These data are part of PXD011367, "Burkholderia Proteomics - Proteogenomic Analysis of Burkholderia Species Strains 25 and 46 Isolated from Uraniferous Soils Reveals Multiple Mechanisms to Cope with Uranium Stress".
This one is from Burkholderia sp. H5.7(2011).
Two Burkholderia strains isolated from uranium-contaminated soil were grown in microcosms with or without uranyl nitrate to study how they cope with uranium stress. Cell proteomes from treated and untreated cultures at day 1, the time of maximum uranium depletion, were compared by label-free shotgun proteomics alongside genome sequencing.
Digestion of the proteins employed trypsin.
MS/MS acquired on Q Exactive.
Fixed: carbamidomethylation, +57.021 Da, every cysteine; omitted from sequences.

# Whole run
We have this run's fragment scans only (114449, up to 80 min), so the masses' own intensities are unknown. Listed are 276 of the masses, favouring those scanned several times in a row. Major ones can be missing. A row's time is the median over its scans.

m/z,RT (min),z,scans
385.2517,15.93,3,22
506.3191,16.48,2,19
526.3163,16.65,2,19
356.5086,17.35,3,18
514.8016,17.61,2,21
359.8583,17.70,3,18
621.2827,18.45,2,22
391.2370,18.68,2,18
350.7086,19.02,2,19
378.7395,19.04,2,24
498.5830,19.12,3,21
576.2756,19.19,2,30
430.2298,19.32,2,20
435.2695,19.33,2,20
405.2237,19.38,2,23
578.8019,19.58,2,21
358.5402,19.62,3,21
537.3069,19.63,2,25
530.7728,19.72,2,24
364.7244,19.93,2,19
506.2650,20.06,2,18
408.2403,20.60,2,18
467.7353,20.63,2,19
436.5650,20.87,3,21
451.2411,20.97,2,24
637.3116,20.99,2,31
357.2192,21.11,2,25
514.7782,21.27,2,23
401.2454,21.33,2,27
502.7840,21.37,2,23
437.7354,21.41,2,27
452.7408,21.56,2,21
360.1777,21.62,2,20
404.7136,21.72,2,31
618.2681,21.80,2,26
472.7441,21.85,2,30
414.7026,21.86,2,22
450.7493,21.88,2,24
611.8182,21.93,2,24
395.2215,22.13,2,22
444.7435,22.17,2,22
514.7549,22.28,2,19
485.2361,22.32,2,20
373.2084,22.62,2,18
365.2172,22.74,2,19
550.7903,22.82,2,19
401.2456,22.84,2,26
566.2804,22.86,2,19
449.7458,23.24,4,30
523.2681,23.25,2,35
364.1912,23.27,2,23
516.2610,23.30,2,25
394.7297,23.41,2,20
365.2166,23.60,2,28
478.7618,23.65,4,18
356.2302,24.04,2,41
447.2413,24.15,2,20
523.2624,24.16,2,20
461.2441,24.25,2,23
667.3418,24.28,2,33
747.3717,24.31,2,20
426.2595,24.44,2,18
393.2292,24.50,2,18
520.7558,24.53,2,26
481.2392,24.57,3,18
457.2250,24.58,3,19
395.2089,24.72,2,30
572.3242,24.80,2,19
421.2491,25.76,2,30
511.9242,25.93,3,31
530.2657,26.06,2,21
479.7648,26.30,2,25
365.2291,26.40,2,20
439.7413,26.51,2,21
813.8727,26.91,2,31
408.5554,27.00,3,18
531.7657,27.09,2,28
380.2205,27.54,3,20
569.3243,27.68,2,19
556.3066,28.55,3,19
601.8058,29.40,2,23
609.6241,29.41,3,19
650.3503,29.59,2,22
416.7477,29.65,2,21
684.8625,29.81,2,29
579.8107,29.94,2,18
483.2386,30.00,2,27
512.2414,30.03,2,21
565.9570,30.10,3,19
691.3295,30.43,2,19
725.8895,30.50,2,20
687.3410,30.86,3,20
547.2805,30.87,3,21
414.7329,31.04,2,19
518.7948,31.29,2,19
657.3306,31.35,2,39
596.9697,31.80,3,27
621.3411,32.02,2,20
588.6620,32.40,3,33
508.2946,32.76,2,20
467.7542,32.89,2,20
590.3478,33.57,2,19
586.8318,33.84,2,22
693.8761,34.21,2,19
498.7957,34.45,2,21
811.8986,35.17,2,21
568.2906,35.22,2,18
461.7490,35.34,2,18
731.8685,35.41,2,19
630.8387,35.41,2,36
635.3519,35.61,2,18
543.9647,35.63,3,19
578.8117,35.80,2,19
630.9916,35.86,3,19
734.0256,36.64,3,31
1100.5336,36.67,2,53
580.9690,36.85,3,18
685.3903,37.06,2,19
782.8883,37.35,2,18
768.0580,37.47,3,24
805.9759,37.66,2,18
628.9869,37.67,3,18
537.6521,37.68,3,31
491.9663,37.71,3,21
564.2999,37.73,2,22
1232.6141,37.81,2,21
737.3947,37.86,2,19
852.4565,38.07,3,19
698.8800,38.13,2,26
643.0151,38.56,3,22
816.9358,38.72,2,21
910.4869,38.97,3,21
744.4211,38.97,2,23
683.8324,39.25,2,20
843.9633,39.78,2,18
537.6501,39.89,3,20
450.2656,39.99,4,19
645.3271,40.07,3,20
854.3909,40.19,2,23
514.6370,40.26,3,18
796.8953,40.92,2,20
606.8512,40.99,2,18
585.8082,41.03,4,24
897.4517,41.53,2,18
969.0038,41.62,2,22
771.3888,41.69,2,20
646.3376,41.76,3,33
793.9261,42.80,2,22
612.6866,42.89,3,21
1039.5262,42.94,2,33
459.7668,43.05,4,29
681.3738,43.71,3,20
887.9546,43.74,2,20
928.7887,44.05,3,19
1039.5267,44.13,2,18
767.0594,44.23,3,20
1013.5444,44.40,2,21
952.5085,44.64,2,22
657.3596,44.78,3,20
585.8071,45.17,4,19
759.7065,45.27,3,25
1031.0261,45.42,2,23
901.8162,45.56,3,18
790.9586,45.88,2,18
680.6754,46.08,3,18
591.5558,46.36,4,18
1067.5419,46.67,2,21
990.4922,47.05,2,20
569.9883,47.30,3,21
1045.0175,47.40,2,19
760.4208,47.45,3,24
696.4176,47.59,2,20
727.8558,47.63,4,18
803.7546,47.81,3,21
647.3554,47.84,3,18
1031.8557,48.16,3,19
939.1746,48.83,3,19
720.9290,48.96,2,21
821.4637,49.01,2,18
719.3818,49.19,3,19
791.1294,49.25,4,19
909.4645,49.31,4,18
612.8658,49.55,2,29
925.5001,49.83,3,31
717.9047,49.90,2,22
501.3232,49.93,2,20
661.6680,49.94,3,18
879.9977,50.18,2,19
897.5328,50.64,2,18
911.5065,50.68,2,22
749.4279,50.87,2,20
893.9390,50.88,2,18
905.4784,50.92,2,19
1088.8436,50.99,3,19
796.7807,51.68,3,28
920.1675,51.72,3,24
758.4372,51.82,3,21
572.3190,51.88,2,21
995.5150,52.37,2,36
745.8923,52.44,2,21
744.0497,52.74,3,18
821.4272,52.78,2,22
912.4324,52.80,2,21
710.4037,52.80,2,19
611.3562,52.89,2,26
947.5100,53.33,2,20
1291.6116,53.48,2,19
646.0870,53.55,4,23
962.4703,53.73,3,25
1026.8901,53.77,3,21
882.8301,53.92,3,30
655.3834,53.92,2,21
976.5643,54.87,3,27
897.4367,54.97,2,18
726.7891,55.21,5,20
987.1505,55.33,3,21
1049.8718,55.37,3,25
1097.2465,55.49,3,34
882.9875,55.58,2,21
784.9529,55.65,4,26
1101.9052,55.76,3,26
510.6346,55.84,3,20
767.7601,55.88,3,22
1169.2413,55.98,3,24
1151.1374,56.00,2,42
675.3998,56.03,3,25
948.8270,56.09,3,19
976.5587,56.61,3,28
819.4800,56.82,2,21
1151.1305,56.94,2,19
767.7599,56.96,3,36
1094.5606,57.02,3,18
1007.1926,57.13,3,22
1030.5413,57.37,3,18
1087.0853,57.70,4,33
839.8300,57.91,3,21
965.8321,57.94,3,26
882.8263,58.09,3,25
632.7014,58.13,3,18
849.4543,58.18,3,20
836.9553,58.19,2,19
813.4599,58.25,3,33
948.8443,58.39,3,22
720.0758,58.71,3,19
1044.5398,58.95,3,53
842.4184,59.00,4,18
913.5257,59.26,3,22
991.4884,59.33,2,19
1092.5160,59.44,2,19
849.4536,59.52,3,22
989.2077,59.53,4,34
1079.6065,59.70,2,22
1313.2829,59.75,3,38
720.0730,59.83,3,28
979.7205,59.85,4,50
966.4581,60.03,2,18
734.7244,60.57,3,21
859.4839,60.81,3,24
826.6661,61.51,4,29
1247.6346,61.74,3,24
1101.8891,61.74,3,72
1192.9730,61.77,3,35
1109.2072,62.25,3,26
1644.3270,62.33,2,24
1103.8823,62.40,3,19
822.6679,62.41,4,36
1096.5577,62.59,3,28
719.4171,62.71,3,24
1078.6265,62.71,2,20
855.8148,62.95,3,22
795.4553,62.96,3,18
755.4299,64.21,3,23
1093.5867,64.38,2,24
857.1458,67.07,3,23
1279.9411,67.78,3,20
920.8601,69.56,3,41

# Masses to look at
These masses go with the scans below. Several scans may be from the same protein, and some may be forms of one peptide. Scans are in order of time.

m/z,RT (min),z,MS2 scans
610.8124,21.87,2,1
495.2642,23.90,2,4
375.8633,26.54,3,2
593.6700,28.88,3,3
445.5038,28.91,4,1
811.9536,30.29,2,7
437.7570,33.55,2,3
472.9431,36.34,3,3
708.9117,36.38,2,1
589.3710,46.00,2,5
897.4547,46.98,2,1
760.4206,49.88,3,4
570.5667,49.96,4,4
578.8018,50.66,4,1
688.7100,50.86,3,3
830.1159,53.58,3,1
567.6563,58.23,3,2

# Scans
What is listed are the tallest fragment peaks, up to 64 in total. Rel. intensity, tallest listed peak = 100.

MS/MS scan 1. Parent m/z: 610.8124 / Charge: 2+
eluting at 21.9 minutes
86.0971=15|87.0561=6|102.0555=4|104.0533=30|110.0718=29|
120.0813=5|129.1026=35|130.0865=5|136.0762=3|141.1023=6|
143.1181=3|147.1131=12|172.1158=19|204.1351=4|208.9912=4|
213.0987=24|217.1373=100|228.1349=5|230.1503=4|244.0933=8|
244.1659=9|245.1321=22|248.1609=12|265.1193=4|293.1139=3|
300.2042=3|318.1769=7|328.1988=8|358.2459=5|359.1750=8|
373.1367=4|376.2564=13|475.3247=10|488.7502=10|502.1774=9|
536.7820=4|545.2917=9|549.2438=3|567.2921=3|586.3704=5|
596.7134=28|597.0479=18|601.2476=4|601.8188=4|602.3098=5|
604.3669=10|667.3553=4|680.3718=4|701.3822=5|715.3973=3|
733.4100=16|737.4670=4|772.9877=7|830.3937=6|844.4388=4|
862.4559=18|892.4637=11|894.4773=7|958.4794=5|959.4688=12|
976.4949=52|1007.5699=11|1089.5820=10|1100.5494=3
Assigned peaks:
y_1: 147.11
y_2: 248.16
y_3: 376.26
y_4: 475.32
y_5: 604.37
y_6: 733.41
y_7: 862.46
y_8: 976.49
y_8²⁺: 488.75
y_9: 1089.58
y_9²⁺: 545.29
b_2: 245.13
b_3: 359.18
y_1-H2O: 129.10
y_1-NH3: 130.09
y_2-H2O: 230.15
y_3-H2O: 358.25
y_6-H2O: 715.40
y_7-H2O: 844.44
y_8-H2O: 958.48
y_8-NH3: 959.47
y_9-NH3²⁺: 536.78
a_2: 217.14
internal LN: 228.13
internal NE: 244.09
internal NEE: 373.14
internal NEEE: 502.18
immonium L/I: 86.10
immonium N: 87.06
immonium E: 102.06
immonium M: 104.05
Putative peptide: MLNEEEVKTK (99%)
From: a variant or close relative of ATP-dependent protease ATPase subunit HslU (hslU, A0A2S8J5D2, Burkholderia cepacia)

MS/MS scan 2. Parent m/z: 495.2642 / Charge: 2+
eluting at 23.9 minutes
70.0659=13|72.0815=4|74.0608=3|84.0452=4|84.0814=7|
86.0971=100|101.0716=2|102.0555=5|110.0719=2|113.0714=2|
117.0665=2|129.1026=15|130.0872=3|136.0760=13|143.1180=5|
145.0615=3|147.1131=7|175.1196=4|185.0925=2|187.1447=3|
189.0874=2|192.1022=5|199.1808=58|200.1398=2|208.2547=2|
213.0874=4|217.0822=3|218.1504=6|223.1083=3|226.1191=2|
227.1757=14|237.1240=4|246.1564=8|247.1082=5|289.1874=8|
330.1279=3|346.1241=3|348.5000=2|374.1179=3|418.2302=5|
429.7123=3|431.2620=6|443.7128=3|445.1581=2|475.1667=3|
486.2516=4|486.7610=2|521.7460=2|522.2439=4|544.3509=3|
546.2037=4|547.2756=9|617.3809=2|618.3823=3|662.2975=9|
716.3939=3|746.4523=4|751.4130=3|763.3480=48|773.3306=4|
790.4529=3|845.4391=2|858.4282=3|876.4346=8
Assigned peaks:
y_1: 147.11
y_2: 218.15
y_3: 289.19
y_4: 418.23
y_5: 547.28
y_6: 662.30
y_7: 763.35
y_8: 876.43
b_2: 227.18
y_1-H2O: 129.10
y_1-NH3: 130.09
y_2-H2O: 200.14
y_8-H2O: 858.43
y_8-H2O²⁺: 429.71
a_2: 199.18
parent-H2O²⁺: 486.25
internal TD-CO: 189.09
internal TD: 217.08
internal EEA: 330.13
internal TDE: 346.12
internal DEE: 374.12
internal DEEA: 445.16
internal TDEE: 475.17
immonium T: 74.06
immonium E-H2O: 84.05
immonium K-NH3: 84.08
immonium L/I: 86.10
immonium E: 102.06
Putative peptide: LLTDEEAAK (99%)
From: ATP-dependent protease ATPase subunit HslU (hslU, A0A2S8J5D2, Burkholderia cepacia)

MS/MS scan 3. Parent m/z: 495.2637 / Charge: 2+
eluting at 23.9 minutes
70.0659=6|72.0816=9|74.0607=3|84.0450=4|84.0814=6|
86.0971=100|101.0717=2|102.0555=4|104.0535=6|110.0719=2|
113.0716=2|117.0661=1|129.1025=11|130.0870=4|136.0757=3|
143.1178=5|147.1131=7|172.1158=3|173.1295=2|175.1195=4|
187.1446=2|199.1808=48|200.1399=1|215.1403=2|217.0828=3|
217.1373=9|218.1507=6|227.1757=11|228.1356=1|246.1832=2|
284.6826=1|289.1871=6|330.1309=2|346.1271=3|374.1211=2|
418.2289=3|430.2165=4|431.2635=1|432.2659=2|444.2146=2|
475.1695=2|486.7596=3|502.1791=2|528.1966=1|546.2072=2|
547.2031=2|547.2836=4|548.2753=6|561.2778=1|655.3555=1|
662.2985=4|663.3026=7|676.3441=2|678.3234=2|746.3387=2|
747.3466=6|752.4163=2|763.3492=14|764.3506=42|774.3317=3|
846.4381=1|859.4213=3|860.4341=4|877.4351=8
The same precursor as scan 2 and at about the same time. Recurring here: scan 2's b_2, y_1, y_2, y_3, y_4, y_6 and y_7.
Assigned peaks:
y_1: 147.11
y_2: 218.15
y_3: 289.19
y_4: 418.23
y_6: 662.30
y_7: 763.35
b_2: 227.18
y_1-H2O: 129.10
y_1-NH3: 130.09
y_2-H2O: 200.14
a_2: 199.18
internal LT-CO: 187.14
internal LT: 215.14
internal TD: 217.08
internal EEA: 330.13
internal TDE: 346.13
internal DEE: 374.12
internal TDEE: 475.17
immonium T: 74.06
immonium E-H2O: 84.05
immonium K-NH3: 84.08
immonium L/I: 86.10
immonium E: 102.06
Putative peptide: LLTDEEAAK (99%)
From: ATP-dependent protease ATPase subunit HslU (hslU, A0A2S8J5D2, Burkholderia cepacia)

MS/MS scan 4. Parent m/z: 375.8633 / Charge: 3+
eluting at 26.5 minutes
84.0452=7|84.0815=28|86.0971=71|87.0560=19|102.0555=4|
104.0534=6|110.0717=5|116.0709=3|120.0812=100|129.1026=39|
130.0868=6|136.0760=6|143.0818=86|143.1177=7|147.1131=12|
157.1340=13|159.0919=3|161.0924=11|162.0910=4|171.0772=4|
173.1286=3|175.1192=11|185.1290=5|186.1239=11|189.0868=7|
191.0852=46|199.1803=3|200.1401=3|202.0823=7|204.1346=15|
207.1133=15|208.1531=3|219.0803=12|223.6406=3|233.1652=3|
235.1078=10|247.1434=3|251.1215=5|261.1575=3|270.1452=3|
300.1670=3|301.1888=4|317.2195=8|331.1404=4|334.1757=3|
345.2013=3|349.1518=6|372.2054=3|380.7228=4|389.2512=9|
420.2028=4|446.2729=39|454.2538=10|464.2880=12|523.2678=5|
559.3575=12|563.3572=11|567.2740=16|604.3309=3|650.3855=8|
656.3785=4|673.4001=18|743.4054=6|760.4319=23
Assigned peaks:
y_1: 147.11
y_4: 389.25
y_5: 446.27
y_5²⁺: 223.64
y_6: 559.36
y_7: 673.40
y_8: 760.43
y_8²⁺: 380.72
y_9²⁺: 454.25
b_2: 219.08
y_1-H2O: 129.10
y_1-NH3: 130.09
y_7-NH3: 656.38
y_8-NH3: 743.41
y_8-NH3²⁺: 372.21
a_2: 191.09
internal GK: 186.12
internal SN: 202.08
internal FS-CO: 207.11
internal FS: 235.11
internal GGGK: 300.17
internal FSN-H2O: 331.14
internal FSN: 349.15
immonium K-NH3: 84.08
immonium L/I: 86.10
immonium N: 87.06
immonium M: 104.05
immonium F: 120.08
Putative peptide: SMFSNLGGGKK (95%)
From: a variant or close relative of ATP-dependent protease ATPase subunit HslU (hslU, A0A2S8J5D2, Burkholderia cepacia)

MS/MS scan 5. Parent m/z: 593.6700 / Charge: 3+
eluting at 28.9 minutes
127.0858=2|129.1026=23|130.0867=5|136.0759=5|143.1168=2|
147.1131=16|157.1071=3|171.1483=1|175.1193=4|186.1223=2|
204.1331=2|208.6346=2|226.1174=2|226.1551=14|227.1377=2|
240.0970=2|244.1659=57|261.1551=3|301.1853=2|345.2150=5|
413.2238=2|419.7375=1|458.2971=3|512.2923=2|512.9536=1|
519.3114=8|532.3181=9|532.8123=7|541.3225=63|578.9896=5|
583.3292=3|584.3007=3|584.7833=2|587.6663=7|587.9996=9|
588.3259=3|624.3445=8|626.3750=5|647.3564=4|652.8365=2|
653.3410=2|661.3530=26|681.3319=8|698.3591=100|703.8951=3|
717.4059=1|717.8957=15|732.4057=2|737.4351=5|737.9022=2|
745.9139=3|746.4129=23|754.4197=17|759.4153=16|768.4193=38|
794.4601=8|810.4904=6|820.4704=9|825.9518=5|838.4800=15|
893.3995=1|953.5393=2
Assigned peaks:
y_1: 147.11
y_2: 244.17
y_3: 345.22
y_4: 458.30
y_9²⁺: 541.32
b_3: 413.22
b_4: 512.29
b_5: 583.33
b_6: 698.36
b_11²⁺: 661.35
b_12²⁺: 717.90
b_13²⁺: 768.42
y_1-H2O: 129.10
y_1-NH3: 130.09
y_2-H2O: 226.16
y_2-NH3: 227.14
y_9-H2O²⁺: 532.32
y_9-NH3²⁺: 532.81
b_6-NH3: 681.33
b_11-NH3²⁺: 652.84
b_13-H2O²⁺: 759.42
parent-H2O³⁺: 587.67
internal PLRQE: 624.34
internal PLRQEI: 737.44
parent-H2O³⁺ M+1: 588.00
b_11-NH3²⁺ M+1: 653.34
Putative peptide: RQQVADPLRQEITPK (99%)
From: a variant or close relative of ATP-dependent protease ATPase subunit HslU (hslU, A0A2S8J5D2, Burkholderia cepacia)

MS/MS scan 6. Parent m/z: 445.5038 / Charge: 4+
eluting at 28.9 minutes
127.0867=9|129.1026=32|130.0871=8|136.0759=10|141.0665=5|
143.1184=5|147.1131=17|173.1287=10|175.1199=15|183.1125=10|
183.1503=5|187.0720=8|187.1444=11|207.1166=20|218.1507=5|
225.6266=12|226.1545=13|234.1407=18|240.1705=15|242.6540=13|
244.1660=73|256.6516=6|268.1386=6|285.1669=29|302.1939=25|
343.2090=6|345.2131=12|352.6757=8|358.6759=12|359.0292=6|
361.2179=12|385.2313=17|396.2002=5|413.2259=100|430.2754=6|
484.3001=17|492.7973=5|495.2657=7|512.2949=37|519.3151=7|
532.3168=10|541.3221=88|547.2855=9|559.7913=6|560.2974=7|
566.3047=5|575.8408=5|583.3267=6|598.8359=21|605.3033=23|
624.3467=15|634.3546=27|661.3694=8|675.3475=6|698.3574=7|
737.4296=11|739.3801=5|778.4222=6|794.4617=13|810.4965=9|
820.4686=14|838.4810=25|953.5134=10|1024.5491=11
Same neutral mass as scan 5, in a different charge state and at about the same time. The peaks in common include scan 5's b_3, b_4, b_5, b_6, y_1, y_2, y_3 and y_9²⁺.
Assigned peaks:
y_1: 147.11
y_2: 244.17
y_3: 345.21
y_8²⁺: 492.80
y_9²⁺: 541.32
y_9³⁺: 361.22
y_10²⁺: 598.84
y_11²⁺: 634.35
b_2: 285.17
b_3: 413.23
b_3²⁺: 207.12
b_4: 512.29
b_4²⁺: 256.65
b_5: 583.33
b_6: 698.36
y_1-H2O: 129.10
y_1-NH3: 130.09
y_2-H2O: 226.15
y_9-H2O²⁺: 532.32
b_2-NH3: 268.14
b_3-NH3: 396.20
b_4-NH3: 495.27
b_5-NH3: 566.30
a_3: 385.23
a_4: 484.30
internal AD: 187.07
internal PLRQE: 624.35
internal PLRQEI: 737.43
Putative peptide: RQQVADPLRQEITPK (99%)
From: a variant or close relative of ATP-dependent protease ATPase subunit HslU (hslU, A0A2S8J5D2, Burkholderia cepacia)

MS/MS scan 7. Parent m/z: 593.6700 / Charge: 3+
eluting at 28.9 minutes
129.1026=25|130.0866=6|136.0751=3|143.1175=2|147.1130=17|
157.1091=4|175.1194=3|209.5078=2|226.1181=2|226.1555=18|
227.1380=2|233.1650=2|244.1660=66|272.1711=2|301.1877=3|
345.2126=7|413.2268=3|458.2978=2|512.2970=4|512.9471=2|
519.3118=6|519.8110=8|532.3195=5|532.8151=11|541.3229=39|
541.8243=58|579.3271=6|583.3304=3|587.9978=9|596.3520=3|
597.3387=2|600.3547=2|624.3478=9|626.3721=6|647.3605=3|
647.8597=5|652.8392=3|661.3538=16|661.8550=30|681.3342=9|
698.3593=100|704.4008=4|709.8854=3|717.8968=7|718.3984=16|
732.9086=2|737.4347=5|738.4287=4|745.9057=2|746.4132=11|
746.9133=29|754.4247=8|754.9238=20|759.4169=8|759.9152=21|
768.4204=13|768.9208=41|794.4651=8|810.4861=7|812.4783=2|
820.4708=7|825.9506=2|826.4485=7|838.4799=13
The same precursor as scan 5 and at about the same time. Recurring here: that scan's b_11²⁺, b_12²⁺, b_13²⁺, y_1, y_2, y_3, y_4 and y_9²⁺.
Assigned peaks:
y_1: 147.11
y_2: 244.17
y_3: 345.21
y_4: 458.30
y_9²⁺: 541.32
b_3: 413.23
b_4: 512.30
b_5: 583.33
b_6: 698.36
b_11²⁺: 661.35
b_12²⁺: 717.90
b_13²⁺: 768.42
y_1-H2O: 129.10
y_1-NH3: 130.09
y_2-H2O: 226.16
y_2-NH3: 227.14
y_9-H2O²⁺: 532.32
y_9-NH3²⁺: 532.82
b_6-NH3: 681.33
b_11-NH3²⁺: 652.84
b_13-H2O²⁺: 759.42
parent-NH3³⁺: 588.00
internal PLRQE: 624.35
internal PLRQEI: 737.43
Putative peptide: RQQVADPLRQEITPK (99%)
From: a variant or close relative of ATP-dependent protease ATPase subunit HslU (hslU, A0A2S8J5D2, Burkholderia cepacia)

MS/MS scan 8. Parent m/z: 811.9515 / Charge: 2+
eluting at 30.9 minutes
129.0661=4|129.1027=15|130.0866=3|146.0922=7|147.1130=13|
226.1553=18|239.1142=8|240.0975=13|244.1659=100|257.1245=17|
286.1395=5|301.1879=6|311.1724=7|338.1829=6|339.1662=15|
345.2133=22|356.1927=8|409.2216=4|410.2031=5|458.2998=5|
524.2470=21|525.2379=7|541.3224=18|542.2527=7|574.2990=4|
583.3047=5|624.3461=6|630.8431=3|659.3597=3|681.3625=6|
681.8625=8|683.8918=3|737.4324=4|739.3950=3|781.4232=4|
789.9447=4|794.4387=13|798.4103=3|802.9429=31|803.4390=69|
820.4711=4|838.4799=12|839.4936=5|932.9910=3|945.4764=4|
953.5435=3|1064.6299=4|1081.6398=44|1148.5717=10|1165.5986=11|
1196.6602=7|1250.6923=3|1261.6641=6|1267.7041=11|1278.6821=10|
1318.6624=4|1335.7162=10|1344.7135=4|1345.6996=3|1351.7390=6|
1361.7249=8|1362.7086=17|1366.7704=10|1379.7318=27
Against scan 6, this peptide measures about 156.10 Da lighter. Shared peaks include that scan's y_1, y_2, y_3 and y_9²⁺. Shifted by that mass: that scan's b_3 to 257.12 (b_2 here), b_4 to 356.19 (b_3 here), b_6 to 542.25 (b_5 here).
Assigned peaks:
y_1: 147.11
y_2: 244.17
y_3: 345.21
y_4: 458.30
y_9: 1081.64
y_9²⁺: 541.32
y_10: 1196.66
y_11: 1267.70
y_12: 1366.77
y_12²⁺: 683.89
b_2: 257.12
b_3: 356.19
b_5: 542.25
b_10: 1165.60
b_10²⁺: 583.30
b_11: 1278.68
b_12: 1379.73
y_1-H2O: 129.10
y_1-NH3: 130.09
y_2-H2O: 226.16
b_2-H2O: 239.11
b_2-NH3: 240.10
b_3-H2O: 338.18
b_3-NH3: 339.17
b_4-H2O: 409.22
b_4-NH3: 410.20
b_5-H2O: 524.25
b_10-NH3: 1148.57
b_10-H2O²⁺: 574.30
b_11-NH3: 1261.66
b_11-H2O²⁺: 630.84
b_12-H2O: 1361.72
b_12-NH3: 1362.71
b_12-H2O²⁺: 681.36
b_12-NH3²⁺: 681.86
a_11: 1250.69
a_12: 1351.74
parent-H2O²⁺: 802.94
parent-NH3²⁺: 803.44
internal VAD: 286.14
internal PLRQE: 624.35
internal PLRQEI: 737.43
Putative peptide: QQVADPLRQEITPK (99%)
From: a variant or close relative of ATP-dependent protease ATPase subunit HslU (hslU, A0A2S8J5D2, Burkholderia cepacia)

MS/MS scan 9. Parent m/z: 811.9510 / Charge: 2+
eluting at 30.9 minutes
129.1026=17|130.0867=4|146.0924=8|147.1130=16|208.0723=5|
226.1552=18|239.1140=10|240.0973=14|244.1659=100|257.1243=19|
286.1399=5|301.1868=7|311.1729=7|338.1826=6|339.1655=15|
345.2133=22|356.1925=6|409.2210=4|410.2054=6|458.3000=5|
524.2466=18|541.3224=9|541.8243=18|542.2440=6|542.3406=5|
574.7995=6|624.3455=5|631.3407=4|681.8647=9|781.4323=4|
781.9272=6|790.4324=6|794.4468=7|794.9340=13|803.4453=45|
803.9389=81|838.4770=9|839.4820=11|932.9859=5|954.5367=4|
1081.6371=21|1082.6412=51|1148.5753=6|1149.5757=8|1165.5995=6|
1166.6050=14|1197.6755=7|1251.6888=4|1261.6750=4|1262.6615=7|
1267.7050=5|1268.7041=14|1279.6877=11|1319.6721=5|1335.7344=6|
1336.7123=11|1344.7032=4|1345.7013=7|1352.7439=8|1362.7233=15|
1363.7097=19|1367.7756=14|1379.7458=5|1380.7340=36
Same precursor as scan 8 and at about the same time. Recurring here: that scan's b_10, y_1, y_2, y_3, y_4, y_9, y_9²⁺ and y_11.
Assigned peaks:
y_1: 147.11
y_2: 244.17
y_3: 345.21
y_4: 458.30
y_9: 1081.64
y_9²⁺: 541.32
y_11: 1267.71
b_2: 257.12
b_3: 356.19
b_10: 1165.60
y_1-H2O: 129.10
y_1-NH3: 130.09
y_2-H2O: 226.16
b_2-H2O: 239.11
b_2-NH3: 240.10
b_3-H2O: 338.18
b_3-NH3: 339.17
b_4-H2O: 409.22
b_4-NH3: 410.21
b_5-H2O: 524.25
b_10-NH3: 1148.58
internal VAD: 286.14
internal PLRQE: 624.35
b_10-NH3 M+1: 1149.58
Putative peptide: QQVADPLRQEITPK (99%)
From: a variant or close relative of ATP-dependent protease ATPase subunit HslU (hslU, A0A2S8J5D2, Burkholderia cepacia)

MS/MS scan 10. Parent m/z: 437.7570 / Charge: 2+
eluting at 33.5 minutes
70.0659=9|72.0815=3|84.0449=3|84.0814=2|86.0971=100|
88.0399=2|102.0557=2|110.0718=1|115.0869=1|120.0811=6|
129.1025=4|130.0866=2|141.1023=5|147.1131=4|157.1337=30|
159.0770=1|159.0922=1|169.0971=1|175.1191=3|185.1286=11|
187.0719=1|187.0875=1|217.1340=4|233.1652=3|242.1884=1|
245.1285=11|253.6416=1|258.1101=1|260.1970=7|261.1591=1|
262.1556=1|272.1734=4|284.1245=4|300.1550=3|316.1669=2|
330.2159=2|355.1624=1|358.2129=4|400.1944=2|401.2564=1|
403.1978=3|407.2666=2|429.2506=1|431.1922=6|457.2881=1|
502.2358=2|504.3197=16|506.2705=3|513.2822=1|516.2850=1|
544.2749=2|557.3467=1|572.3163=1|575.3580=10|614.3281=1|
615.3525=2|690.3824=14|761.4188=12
Assigned peaks:
y_1: 147.11
y_2: 260.20
y_3: 407.27
y_4: 504.32
y_5: 575.36
y_6: 690.38
y_7: 761.42
b_2: 185.13
b_3: 300.16
y_1-H2O: 129.10
y_1-NH3: 130.09
y_2-H2O: 242.19
a_2: 157.13
internal AP-CO: 141.10
internal AD-CO: 159.08
internal AP: 169.10
internal AD: 187.07
internal PF-CO: 217.13
internal FI-CO: 233.17
internal PF: 245.13
internal ADA: 258.11
internal FI: 261.16
internal DAP: 284.12
internal APF: 316.17
internal ADAP: 355.16
internal PFI: 358.21
internal APFI: 429.25
internal DAPF: 431.19
immonium P: 70.07
immonium K-NH3: 84.08
immonium L/I: 86.10
immonium D: 88.04
immonium F: 120.08
Putative peptide: LADAPFIK (99%)
From: ATP-dependent protease ATPase subunit HslU (hslU, A0A2S8J5D2, Burkholderia cepacia)

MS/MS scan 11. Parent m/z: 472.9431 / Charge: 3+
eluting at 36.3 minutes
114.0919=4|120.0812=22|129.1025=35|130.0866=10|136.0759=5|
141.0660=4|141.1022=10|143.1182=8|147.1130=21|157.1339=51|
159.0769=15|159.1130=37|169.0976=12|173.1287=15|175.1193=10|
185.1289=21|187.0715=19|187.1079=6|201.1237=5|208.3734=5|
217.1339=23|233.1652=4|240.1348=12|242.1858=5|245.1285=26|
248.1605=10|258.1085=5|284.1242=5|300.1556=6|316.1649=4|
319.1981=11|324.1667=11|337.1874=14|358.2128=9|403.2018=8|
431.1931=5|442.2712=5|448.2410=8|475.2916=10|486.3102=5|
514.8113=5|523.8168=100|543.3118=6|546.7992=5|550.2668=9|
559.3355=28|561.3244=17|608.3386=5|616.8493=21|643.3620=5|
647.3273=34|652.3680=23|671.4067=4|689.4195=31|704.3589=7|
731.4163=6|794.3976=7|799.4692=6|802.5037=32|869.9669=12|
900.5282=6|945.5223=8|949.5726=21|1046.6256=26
Compared with scan 10, this peptide measures about 542.31 Da heavier. Shared peaks include that scan's b_2, b_3 and y_1. Shifted by that mass: that scan's y_2 to 802.50 (y_7 here), y_3 to 949.57 (y_8 here), y_4 to 1046.63 (y_9 here).
Assigned peaks:
y_1: 147.11
y_2: 248.16
y_3: 319.20
y_4: 448.24
y_5: 561.32
y_6: 689.42
y_7: 802.50
y_8: 949.57
y_8²⁺: 475.29
y_9: 1046.63
y_9²⁺: 523.82
y_10²⁺: 559.34
y_11²⁺: 616.85
y_12²⁺: 652.37
b_2: 185.13
b_3: 300.16
y_1-H2O: 129.10
y_1-NH3: 130.09
y_5-H2O: 543.31
y_6-H2O: 671.41
y_9-H2O²⁺: 514.81
y_11-NH3²⁺: 608.34
y_12-H2O²⁺: 643.36
a_2: 157.13
internal AP-CO: 141.10
internal AD-CO: 159.08
internal AP: 169.10
internal AD: 187.07
internal PF-CO: 217.13
internal IK: 242.19
internal PF: 245.13
internal ADA: 258.11
internal DAP: 284.12
internal APF: 316.16
internal PFI: 358.21
internal DAPF: 431.19
internal PFIK: 486.31
immonium F: 120.08
Putative peptide: LADAPFIKIEATK (99%)
From: ATP-dependent protease ATPase subunit HslU (hslU, A0A2S8J5D2, Burkholderia cepacia)

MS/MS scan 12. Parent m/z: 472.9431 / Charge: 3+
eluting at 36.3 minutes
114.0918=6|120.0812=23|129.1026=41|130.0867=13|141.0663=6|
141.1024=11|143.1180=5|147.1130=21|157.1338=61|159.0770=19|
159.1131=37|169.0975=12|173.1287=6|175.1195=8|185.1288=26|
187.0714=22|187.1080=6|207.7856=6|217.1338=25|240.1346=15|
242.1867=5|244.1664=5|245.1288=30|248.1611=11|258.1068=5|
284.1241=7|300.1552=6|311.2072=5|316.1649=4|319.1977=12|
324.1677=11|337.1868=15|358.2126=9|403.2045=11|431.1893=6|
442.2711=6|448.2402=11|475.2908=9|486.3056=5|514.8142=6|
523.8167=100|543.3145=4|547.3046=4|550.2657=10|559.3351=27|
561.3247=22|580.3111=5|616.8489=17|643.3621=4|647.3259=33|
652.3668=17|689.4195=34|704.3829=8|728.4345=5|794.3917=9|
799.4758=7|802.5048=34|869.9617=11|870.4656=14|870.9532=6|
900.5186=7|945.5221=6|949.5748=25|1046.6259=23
Same precursor as scan 11 and at about the same time. The peaks in common include that scan's y_7, y_8, y_8²⁺, y_9, y_9²⁺, y_10²⁺, y_11²⁺ and y_12²⁺.
Assigned peaks:
y_1: 147.11
y_2: 248.16
y_3: 319.20
y_4: 448.24
y_5: 561.32
y_6: 689.42
y_7: 802.50
y_8: 949.57
y_8²⁺: 475.29
y_9: 1046.63
y_9²⁺: 523.82
y_10²⁺: 559.34
y_11²⁺: 616.85
y_12²⁺: 652.37
b_2: 185.13
b_3: 300.16
y_1-H2O: 129.10
y_1-NH3: 130.09
y_5-H2O: 543.31
y_9-H2O²⁺: 514.81
y_12-H2O²⁺: 643.36
a_2: 157.13
internal AP-CO: 141.10
internal AD-CO: 159.08
internal AP: 169.10
internal AD: 187.07
internal PF-CO: 217.13
internal IK: 242.19
internal PF: 245.13
internal ADA: 258.11
internal DAP: 284.12
internal APF: 316.16
internal PFI: 358.21
internal PFIK: 486.31
internal PFIKIE: 728.43
immonium F: 120.08
Putative peptide: LADAPFIKIEATK (99%)
From: ATP-dependent protease ATPase subunit HslU (hslU, A0A2S8J5D2, Burkholderia cepacia)

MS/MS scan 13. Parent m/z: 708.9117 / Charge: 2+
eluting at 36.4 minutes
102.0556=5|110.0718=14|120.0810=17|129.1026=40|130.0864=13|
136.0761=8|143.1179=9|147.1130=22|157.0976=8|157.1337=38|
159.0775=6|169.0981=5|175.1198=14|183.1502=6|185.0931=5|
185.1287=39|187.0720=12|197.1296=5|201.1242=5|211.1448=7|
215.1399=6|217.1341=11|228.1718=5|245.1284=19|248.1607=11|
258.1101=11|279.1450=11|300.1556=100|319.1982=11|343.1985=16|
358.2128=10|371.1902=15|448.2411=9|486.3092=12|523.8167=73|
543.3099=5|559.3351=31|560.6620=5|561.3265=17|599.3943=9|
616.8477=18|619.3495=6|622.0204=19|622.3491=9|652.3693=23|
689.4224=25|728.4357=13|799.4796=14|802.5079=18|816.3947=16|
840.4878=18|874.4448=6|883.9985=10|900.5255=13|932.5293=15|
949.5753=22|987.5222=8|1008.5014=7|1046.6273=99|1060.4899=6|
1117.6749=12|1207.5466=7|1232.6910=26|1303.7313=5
The same neutral mass as scan 11, at another charge and at about the same time. Shared peaks include scan 11's y_6, y_7, y_8, y_9, y_9²⁺, y_10²⁺, y_11²⁺ and y_12²⁺.
Assigned peaks:
y_1: 147.11
y_2: 248.16
y_3: 319.20
y_4: 448.24
y_5: 561.33
y_6: 689.42
y_7: 802.51
y_8: 949.58
y_9: 1046.63
y_9²⁺: 523.82
y_10²⁺: 559.34
y_11: 1232.69
y_11²⁺: 616.85
y_12: 1303.73
y_12²⁺: 652.37
b_2: 185.13
b_3: 300.16
b_4: 371.19
y_1-H2O: 129.10
y_1-NH3: 130.09
y_5-H2O: 543.31
a_2: 157.13
a_4: 343.20
internal AD-CO: 159.08
internal AP: 169.10
internal AD: 187.07
internal PF-CO: 217.13
internal PF: 245.13
internal ADA: 258.11
internal PFI: 358.21
internal PFIK: 486.31
internal PFIKI: 599.39
internal PFIKIE: 728.44
immonium E: 102.06
immonium F: 120.08
Putative peptide: LADAPFIKIEATK (99%)
From: ATP-dependent protease ATPase subunit HslU (hslU, A0A2S8J5D2, Burkholderia cepacia)

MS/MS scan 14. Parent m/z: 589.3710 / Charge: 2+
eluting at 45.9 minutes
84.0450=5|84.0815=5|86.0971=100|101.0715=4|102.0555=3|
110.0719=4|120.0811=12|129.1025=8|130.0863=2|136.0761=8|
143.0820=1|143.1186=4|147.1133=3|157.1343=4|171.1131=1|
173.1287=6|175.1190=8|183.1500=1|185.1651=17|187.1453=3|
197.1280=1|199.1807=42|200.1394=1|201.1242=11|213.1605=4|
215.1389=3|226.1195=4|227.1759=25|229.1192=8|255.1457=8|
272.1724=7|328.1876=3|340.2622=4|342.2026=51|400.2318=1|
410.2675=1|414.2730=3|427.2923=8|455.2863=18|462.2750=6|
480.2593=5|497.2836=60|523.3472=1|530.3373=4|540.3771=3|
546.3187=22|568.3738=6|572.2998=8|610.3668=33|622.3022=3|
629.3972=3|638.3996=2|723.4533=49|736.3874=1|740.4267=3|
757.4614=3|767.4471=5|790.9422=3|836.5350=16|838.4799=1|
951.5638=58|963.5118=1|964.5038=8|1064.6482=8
Assigned peaks:
y_1: 175.12
y_2: 272.17
y_3: 400.23
y_4: 497.28
y_5: 610.37
y_6: 723.45
y_7: 836.54
y_8: 951.56
y_9: 1064.65
b_2: 227.18
b_3: 342.20
b_4: 455.29
b_5: 568.37
y_2-NH3: 255.15
y_4-NH3: 480.26
a_2: 199.18
a_4: 427.29
a_5: 540.38
internal LD-CO: 201.12
internal PQ: 226.12
internal LD: 229.12
internal ILL: 340.26
immonium Q-NH3: 84.05
immonium L/I: 86.10
immonium Q: 101.07
Putative peptide: ILDILLPQPR (99%)
From: ATP-dependent protease ATPase subunit HslU (hslU, A0A2S8J5D2, Burkholderia cepacia)

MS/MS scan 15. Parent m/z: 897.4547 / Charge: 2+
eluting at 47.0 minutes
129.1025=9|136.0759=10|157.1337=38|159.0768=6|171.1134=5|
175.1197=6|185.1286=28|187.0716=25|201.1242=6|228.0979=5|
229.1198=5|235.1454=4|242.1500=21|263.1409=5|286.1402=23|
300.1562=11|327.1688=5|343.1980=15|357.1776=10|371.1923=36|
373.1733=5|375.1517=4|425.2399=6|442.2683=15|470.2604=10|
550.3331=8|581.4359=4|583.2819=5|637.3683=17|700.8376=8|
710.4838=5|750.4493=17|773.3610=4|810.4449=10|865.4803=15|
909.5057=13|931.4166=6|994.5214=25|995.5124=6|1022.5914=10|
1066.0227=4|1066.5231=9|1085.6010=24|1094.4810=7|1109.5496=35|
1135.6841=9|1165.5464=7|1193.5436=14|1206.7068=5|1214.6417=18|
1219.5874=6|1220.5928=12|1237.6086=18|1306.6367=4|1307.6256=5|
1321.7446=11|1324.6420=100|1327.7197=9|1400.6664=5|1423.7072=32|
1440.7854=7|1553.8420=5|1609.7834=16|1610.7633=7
Assigned peaks:
y_4: 550.33
y_5: 637.37
y_6: 750.45
y_7: 865.48
y_8: 994.52
y_9: 1109.55
y_10: 1237.61
y_11: 1324.64
y_12: 1423.71
y_14: 1609.78
b_2: 185.13
b_3: 242.15
b_4: 371.19
b_5: 470.26
b_13: 1400.67
b_13²⁺: 700.84
y_10-H2O: 1219.59
y_11-H2O: 1306.64
b_14-H2O²⁺: 773.36
a_2: 157.13
a_4: 343.20
a_5: 442.27
internal GE-CO: 159.08
internal LG: 171.11
internal GE: 187.07
internal LS: 201.12
internal EV: 229.12
internal YV-CO: 235.15
internal YV: 263.14
internal GEV: 286.14
internal LGE: 300.16
internal GEVS: 373.17
immonium Y: 136.08
Putative peptide: ALGEVSQDEDLSRYVL (99%)
From: a variant or close relative of ATP-dependent protease ATPase subunit HslU (hslU, A0A2S8J5D2, Burkholderia cepacia)

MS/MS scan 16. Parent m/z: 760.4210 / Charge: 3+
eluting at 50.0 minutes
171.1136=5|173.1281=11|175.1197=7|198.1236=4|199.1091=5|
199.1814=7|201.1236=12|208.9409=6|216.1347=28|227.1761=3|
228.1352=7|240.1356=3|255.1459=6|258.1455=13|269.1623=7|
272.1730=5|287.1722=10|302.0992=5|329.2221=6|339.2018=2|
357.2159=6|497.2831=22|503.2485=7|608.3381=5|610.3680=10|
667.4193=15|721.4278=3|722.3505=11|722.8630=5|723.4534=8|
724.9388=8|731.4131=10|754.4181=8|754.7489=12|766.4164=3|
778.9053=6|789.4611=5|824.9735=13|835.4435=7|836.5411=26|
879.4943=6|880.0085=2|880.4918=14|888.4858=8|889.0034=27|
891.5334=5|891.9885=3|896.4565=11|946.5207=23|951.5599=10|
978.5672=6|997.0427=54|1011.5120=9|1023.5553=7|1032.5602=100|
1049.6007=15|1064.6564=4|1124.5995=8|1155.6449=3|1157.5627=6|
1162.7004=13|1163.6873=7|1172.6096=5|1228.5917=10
Against scan 14, this peptide measures about 1101.51 Da heavier. The peaks in common include that scan's y_1, y_2, y_4, y_5, y_6, y_7, y_8 and y_9.
Assigned peaks:
y_1: 175.12
y_2: 272.17
y_4: 497.28
y_5: 610.37
y_6: 723.45
y_7: 836.54
y_8: 951.56
y_9: 1064.66
y_11²⁺: 667.42
y_12²⁺: 724.94
y_13²⁺: 789.46
y_14²⁺: 824.97
y_15²⁺: 889.00
y_16²⁺: 946.52
y_17²⁺: 997.04
y_18²⁺: 1032.56
y_19³⁺: 731.41
b_2: 216.13
b_3: 287.17
b_5: 503.25
b_13²⁺: 722.35
b_14²⁺: 778.91
b_15²⁺: 835.44
b_16²⁺: 891.99
y_2-NH3: 255.15
y_15-H2O²⁺: 880.01
y_15-NH3²⁺: 880.49
y_18-H2O²⁺: 1023.56
b_2-H2O: 198.12
b_2-NH3: 199.11
b_3-H2O: 269.16
parent-H2O³⁺: 754.42
parent-NH3³⁺: 754.75
internal IL-CO: 199.18
internal IL: 227.18
internal LPQ: 339.20
Putative peptide: SKATDQAEDRILDILLPQPR (99%)
From: ATP-dependent protease ATPase subunit HslU (hslU, A0A2S8J5D2, Burkholderia cepacia)

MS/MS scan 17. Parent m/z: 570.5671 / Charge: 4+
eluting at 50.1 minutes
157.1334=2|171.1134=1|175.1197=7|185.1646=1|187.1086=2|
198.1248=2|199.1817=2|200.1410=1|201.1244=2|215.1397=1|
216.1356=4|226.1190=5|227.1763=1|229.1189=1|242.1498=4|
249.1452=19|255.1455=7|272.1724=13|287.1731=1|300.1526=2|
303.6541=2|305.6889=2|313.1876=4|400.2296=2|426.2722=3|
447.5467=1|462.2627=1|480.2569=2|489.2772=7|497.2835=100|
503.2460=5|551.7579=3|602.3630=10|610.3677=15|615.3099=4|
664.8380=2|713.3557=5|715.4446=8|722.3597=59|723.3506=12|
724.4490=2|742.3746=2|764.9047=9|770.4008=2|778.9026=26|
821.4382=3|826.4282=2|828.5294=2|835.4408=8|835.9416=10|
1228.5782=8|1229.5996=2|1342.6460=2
Same neutral mass as scan 16, in a different charge state and at about the same time. Shared peaks include that scan's b_5, b_13²⁺, b_14²⁺, b_15²⁺, y_1, y_2, y_4 and y_5.
Assigned peaks:
y_1: 175.12
y_2: 272.17
y_3: 400.23
y_4: 497.28
y_4²⁺: 249.15
y_5: 610.37
y_5²⁺: 305.69
b_2: 216.14
b_3: 287.17
b_5: 503.25
b_10²⁺: 551.76
b_12²⁺: 664.84
b_13²⁺: 722.36
b_14²⁺: 778.90
b_15²⁺: 835.44
y_2-NH3: 255.15
y_4-NH3: 480.26
b_2-H2O: 198.12
b_13-H2O²⁺: 713.36
b_15-H2O²⁺: 826.43
internal IL-CO: 199.18
internal KA: 200.14
internal LD-CO: 201.12
internal PQ: 226.12
internal IL: 227.18
internal LD: 229.12
b_15²⁺ M+1: 835.94
Putative peptide: SKATDQAEDRILDILLPQPR (99%)
From: ATP-dependent protease ATPase subunit HslU (hslU, A0A2S8J5D2, Burkholderia cepacia)
Probable second peptide in the scan: GLAALLIGSVAR, charge 2, m/z 570.86; its peaks: b_2 171.11, b_3 242.15, b_4 313.19, b_5 426.27, y_5 489.28, y_6 602.36, y_7 715.44, y_8 828.53

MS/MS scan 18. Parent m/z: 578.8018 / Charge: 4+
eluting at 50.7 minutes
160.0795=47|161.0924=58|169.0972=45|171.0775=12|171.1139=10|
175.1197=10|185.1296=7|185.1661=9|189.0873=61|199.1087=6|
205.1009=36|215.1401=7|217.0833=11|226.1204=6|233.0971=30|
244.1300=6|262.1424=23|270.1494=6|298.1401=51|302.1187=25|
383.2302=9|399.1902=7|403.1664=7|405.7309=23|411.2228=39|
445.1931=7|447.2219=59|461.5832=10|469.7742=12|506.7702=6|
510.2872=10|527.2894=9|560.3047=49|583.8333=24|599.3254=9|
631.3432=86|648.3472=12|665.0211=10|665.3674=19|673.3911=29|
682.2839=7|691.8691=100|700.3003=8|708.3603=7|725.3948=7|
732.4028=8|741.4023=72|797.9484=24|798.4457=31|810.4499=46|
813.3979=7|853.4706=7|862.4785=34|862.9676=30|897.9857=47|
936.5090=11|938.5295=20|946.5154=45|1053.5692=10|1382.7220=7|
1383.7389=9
Assigned peaks:
y_2: 262.14
y_4: 447.22
y_5: 560.30
y_6: 673.39
y_7: 810.45
y_7²⁺: 405.73
y_8: 938.53
y_8²⁺: 469.77
y_9: 1053.57
y_9²⁺: 527.29
y_10²⁺: 583.83
y_11²⁺: 648.35
y_12: 1382.72
y_12²⁺: 691.87
y_12³⁺: 461.58
y_13²⁺: 741.40
y_14²⁺: 797.95
y_15²⁺: 862.48
y_16²⁺: 897.99
y_17²⁺: 946.52
y_17³⁺: 631.34
y_18³⁺: 665.02
b_2: 189.09
y_2-H2O: 244.13
y_13-H2O²⁺: 732.40
y_15-H2O²⁺: 853.47
b_2-H2O: 171.08
b_3-H2O: 302.12
b_4-H2O: 403.17
b_7-H2O: 700.30
a_2: 161.09
internal PA: 169.10
internal IG: 171.11
internal TP: 199.11
internal TM-CO: 205.10
internal SE: 217.08
internal TM: 233.10
internal PAE: 298.14
internal TPAE: 399.19
internal PAEI: 411.22
internal SELD: 445.19
y_14²⁺ M+1: 798.45
Putative peptide: STMTPAEIVSELDKHIIGQDK (99%)
From: ATP-dependent protease ATPase subunit HslU (hslU, A0A2S8J5D2, Burkholderia cepacia) (or a close relative)

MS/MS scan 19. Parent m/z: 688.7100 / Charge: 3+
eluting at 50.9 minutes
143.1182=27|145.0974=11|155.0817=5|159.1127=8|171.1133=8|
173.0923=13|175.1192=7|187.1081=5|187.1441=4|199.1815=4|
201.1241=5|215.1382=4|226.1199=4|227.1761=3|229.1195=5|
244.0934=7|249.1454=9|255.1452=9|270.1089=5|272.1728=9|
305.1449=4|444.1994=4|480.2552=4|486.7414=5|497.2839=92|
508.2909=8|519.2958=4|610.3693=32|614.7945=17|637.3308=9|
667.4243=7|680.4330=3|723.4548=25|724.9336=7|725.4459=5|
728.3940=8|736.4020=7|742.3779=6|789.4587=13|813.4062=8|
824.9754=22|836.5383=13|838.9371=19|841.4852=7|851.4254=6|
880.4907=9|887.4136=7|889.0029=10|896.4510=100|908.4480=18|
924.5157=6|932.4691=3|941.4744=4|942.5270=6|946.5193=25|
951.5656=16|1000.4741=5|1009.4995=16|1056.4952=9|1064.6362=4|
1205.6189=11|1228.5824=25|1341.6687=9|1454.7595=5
Against scan 17, this peptide measures about 215.13 Da lighter. Recurring here: scan 17's y_1, y_2, y_4, y_4²⁺ and y_5. Moved by the same mass, divided by the ion's charge: scan 17's b_10²⁺ to 444.20 (b_8²⁺ here), b_13²⁺ to 614.79 (b_11²⁺ here).
Assigned peaks:
y_1: 175.12
y_2: 272.17
y_4: 497.28
y_4²⁺: 249.15
y_5: 610.37
y_6: 723.45
y_7: 836.54
y_8: 951.57
y_9: 1064.64
y_11²⁺: 667.42
y_12²⁺: 724.93
y_13²⁺: 789.46
y_14²⁺: 824.98
y_15²⁺: 889.00
y_16²⁺: 946.52
b_2: 173.09
b_8²⁺: 444.20
b_9: 1000.47
b_11: 1228.58
b_11²⁺: 614.79
b_12: 1341.67
b_13: 1454.76
y_2-NH3: 255.15
y_4-NH3: 480.26
y_15-NH3²⁺: 880.49
b_2-H2O: 155.08
b_3-H2O: 270.11
a_2: 145.10
internal IL-CO: 199.18
internal LD-CO: 201.12
internal PQ: 226.12
internal IL: 227.18
internal LD: 229.12
internal DQ: 244.09
Putative peptide: ATDQAEDRILDILLPQPR (99%)
From: ATP-dependent protease ATPase subunit HslU (hslU, A0A2S8J5D2, Burkholderia cepacia)

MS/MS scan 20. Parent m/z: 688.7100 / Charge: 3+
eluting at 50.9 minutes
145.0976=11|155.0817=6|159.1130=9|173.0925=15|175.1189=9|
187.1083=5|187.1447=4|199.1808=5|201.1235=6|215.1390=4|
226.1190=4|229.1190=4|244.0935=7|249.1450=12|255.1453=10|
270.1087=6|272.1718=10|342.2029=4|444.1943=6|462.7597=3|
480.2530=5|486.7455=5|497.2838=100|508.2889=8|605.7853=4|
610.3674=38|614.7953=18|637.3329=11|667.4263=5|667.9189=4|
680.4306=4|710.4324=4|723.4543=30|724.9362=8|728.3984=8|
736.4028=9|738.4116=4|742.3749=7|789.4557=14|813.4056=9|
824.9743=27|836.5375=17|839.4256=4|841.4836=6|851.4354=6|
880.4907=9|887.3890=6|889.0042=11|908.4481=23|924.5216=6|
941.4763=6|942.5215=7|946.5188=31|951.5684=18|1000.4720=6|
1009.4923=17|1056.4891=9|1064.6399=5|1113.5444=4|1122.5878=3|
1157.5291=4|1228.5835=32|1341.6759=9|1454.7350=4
Same precursor as scan 19 and at about the same time. The peaks in common include scan 19's y_8, y_9, y_11²⁺, y_12²⁺, y_13²⁺, y_14²⁺, y_15²⁺ and y_16²⁺.
Assigned peaks:
y_1: 175.12
y_2: 272.17
y_4: 497.28
y_4²⁺: 249.15
y_5: 610.37
y_6: 723.45
y_7: 836.54
y_8: 951.57
y_9: 1064.64
y_11²⁺: 667.43
y_12²⁺: 724.94
y_13²⁺: 789.46
y_14²⁺: 824.97
y_15²⁺: 889.00
y_16²⁺: 946.52
b_2: 173.09
b_8: 887.39
b_8²⁺: 444.19
b_9: 1000.47
b_10: 1113.54
b_11: 1228.58
b_11²⁺: 614.80
b_12: 1341.68
b_13: 1454.74
y_2-NH3: 255.15
y_4-NH3: 480.25
y_15-NH3²⁺: 880.49
b_2-H2O: 155.08
b_3-H2O: 270.11
b_11-H2O²⁺: 605.79
a_2: 145.10
internal LD-CO: 201.12
internal PQ: 226.12
internal LD: 229.12
internal DQ: 244.09
internal ILD: 342.20
Putative peptide: ATDQAEDRILDILLPQPR (99%)
From: ATP-dependent protease ATPase subunit HslU (hslU, A0A2S8J5D2, Burkholderia cepacia)

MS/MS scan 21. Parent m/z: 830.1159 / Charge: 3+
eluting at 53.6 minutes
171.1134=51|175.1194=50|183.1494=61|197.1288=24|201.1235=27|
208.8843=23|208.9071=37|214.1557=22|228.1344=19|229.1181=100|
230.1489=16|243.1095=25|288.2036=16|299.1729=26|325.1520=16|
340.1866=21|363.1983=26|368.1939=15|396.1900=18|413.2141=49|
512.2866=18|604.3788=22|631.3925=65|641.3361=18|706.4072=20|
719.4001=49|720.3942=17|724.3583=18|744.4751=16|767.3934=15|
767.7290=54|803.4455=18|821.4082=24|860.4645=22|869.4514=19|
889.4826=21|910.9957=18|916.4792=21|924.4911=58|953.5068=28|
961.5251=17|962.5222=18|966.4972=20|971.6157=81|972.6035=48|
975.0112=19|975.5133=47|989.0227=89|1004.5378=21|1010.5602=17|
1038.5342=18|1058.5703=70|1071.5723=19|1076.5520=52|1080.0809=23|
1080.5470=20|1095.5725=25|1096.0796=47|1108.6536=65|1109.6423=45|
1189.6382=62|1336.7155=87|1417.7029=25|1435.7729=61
Assigned peaks:
y_1: 175.12
y_3: 363.20
y_5: 604.38
y_6: 719.40
y_8: 961.53
y_9: 1076.55
y_10: 1189.64
y_11: 1336.72
y_12: 1435.77
y_14²⁺: 803.45
y_15²⁺: 860.46
y_16²⁺: 924.49
y_17²⁺: 989.02
y_18²⁺: 1038.53
y_19²⁺: 1095.57
b_2: 171.11
b_3: 299.17
b_4: 413.21
b_5: 512.29
b_6: 641.34
b_4-NH3: 396.19
y_8 M+1: 962.52
y_19²⁺ M+1: 1096.08
Putative peptide: AVQNVEQNGIVFLDEIDKITSR (90%)
From: ATP-dependent protease ATPase subunit HslU (hslU, A0A2S8J5D2, Burkholderia cepacia)

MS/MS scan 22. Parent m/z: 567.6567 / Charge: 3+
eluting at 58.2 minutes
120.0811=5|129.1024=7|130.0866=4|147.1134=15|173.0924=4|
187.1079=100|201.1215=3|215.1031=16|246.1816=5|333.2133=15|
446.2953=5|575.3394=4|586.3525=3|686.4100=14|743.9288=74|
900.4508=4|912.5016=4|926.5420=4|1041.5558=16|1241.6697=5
Assigned peaks:
y_1: 147.11
y_2: 246.18
y_3: 333.21
y_4: 446.30
y_5: 575.34
y_10²⁺: 586.35
y_12²⁺: 686.41
y_13²⁺: 743.93
b_2: 215.10
b_8: 900.45
y_1-H2O: 129.10
y_1-NH3: 130.09
a_2: 187.11
internal SI: 201.12
Putative peptide: DVDSIVRDLIEISVK (99%)
From: ATP-dependent protease ATPase subunit HslU (hslU, A0A2S8J5D2, Burkholderia cepacia)

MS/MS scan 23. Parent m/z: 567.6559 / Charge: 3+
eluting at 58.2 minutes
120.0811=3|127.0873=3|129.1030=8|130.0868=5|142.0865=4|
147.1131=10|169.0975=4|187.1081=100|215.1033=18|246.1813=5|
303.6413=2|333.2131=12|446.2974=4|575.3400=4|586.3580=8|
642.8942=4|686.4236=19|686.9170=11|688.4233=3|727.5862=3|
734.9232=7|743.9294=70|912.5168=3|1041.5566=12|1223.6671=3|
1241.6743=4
The same precursor as scan 22 and at about the same time. Shared peaks include scan 22's b_2, y_1, y_2, y_3, y_4, y_5, y_10²⁺ and y_13²⁺.
Assigned peaks:
y_1: 147.11
y_2: 246.18
y_3: 333.21
y_4: 446.30
y_5: 575.34
y_6: 688.42
y_10²⁺: 586.36
y_11²⁺: 642.89
y_13²⁺: 743.93
b_2: 215.10
y_1-H2O: 129.10
y_1-NH3: 130.09
y_13-H2O²⁺: 734.92
a_2: 187.11
Putative peptide: DVDSIVRDLIEISVK (99%)
From: ATP-dependent protease ATPase subunit HslU (hslU, A0A2S8J5D2, Burkholderia cepacia)

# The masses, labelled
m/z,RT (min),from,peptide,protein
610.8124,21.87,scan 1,MLNEEEVKTK,a variant or close relative of hslU
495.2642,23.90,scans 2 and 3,LLTDEEAAK,hslU
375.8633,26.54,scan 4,SMFSNLGGGKK,a variant or close relative of hslU
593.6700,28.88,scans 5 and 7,RQQVADPLRQEITPK,a variant or close relative of hslU
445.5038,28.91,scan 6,RQQVADPLRQEITPK,a variant or close relative of hslU
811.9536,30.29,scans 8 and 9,QQVADPLRQEITPK,a variant or close relative of hslU
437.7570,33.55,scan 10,LADAPFIK,hslU
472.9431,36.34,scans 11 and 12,LADAPFIKIEATK,hslU
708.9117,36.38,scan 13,LADAPFIKIEATK,hslU
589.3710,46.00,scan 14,ILDILLPQPR,hslU
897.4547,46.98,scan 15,ALGEVSQDEDLSRYVL,a variant or close relative of hslU
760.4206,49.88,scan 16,SKATDQAEDRILDILLPQPR,hslU
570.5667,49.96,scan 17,SKATDQAEDRILDILLPQPR,hslU
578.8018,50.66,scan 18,STMTPAEIVSELDKHIIGQDK,hslU (or a close relative)
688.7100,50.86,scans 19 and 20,ATDQAEDRILDILLPQPR,hslU
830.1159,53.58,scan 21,AVQNVEQNGIVFLDEIDKITSR,hslU
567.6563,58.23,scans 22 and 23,DVDSIVRDLIEISVK,hslU

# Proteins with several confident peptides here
- Scans 1, 2, 3, 4, 5, 6, 7, 8, 9, 10, 11, 12, 13, 14, 15, 16, 17, 18, 19, 20, 21, 22 and 23: 14 peptides of ATP-dependent protease ATPase subunit HslU (hslU, A0A2S8J5D2, Burkholderia cepacia) or of its close relatives.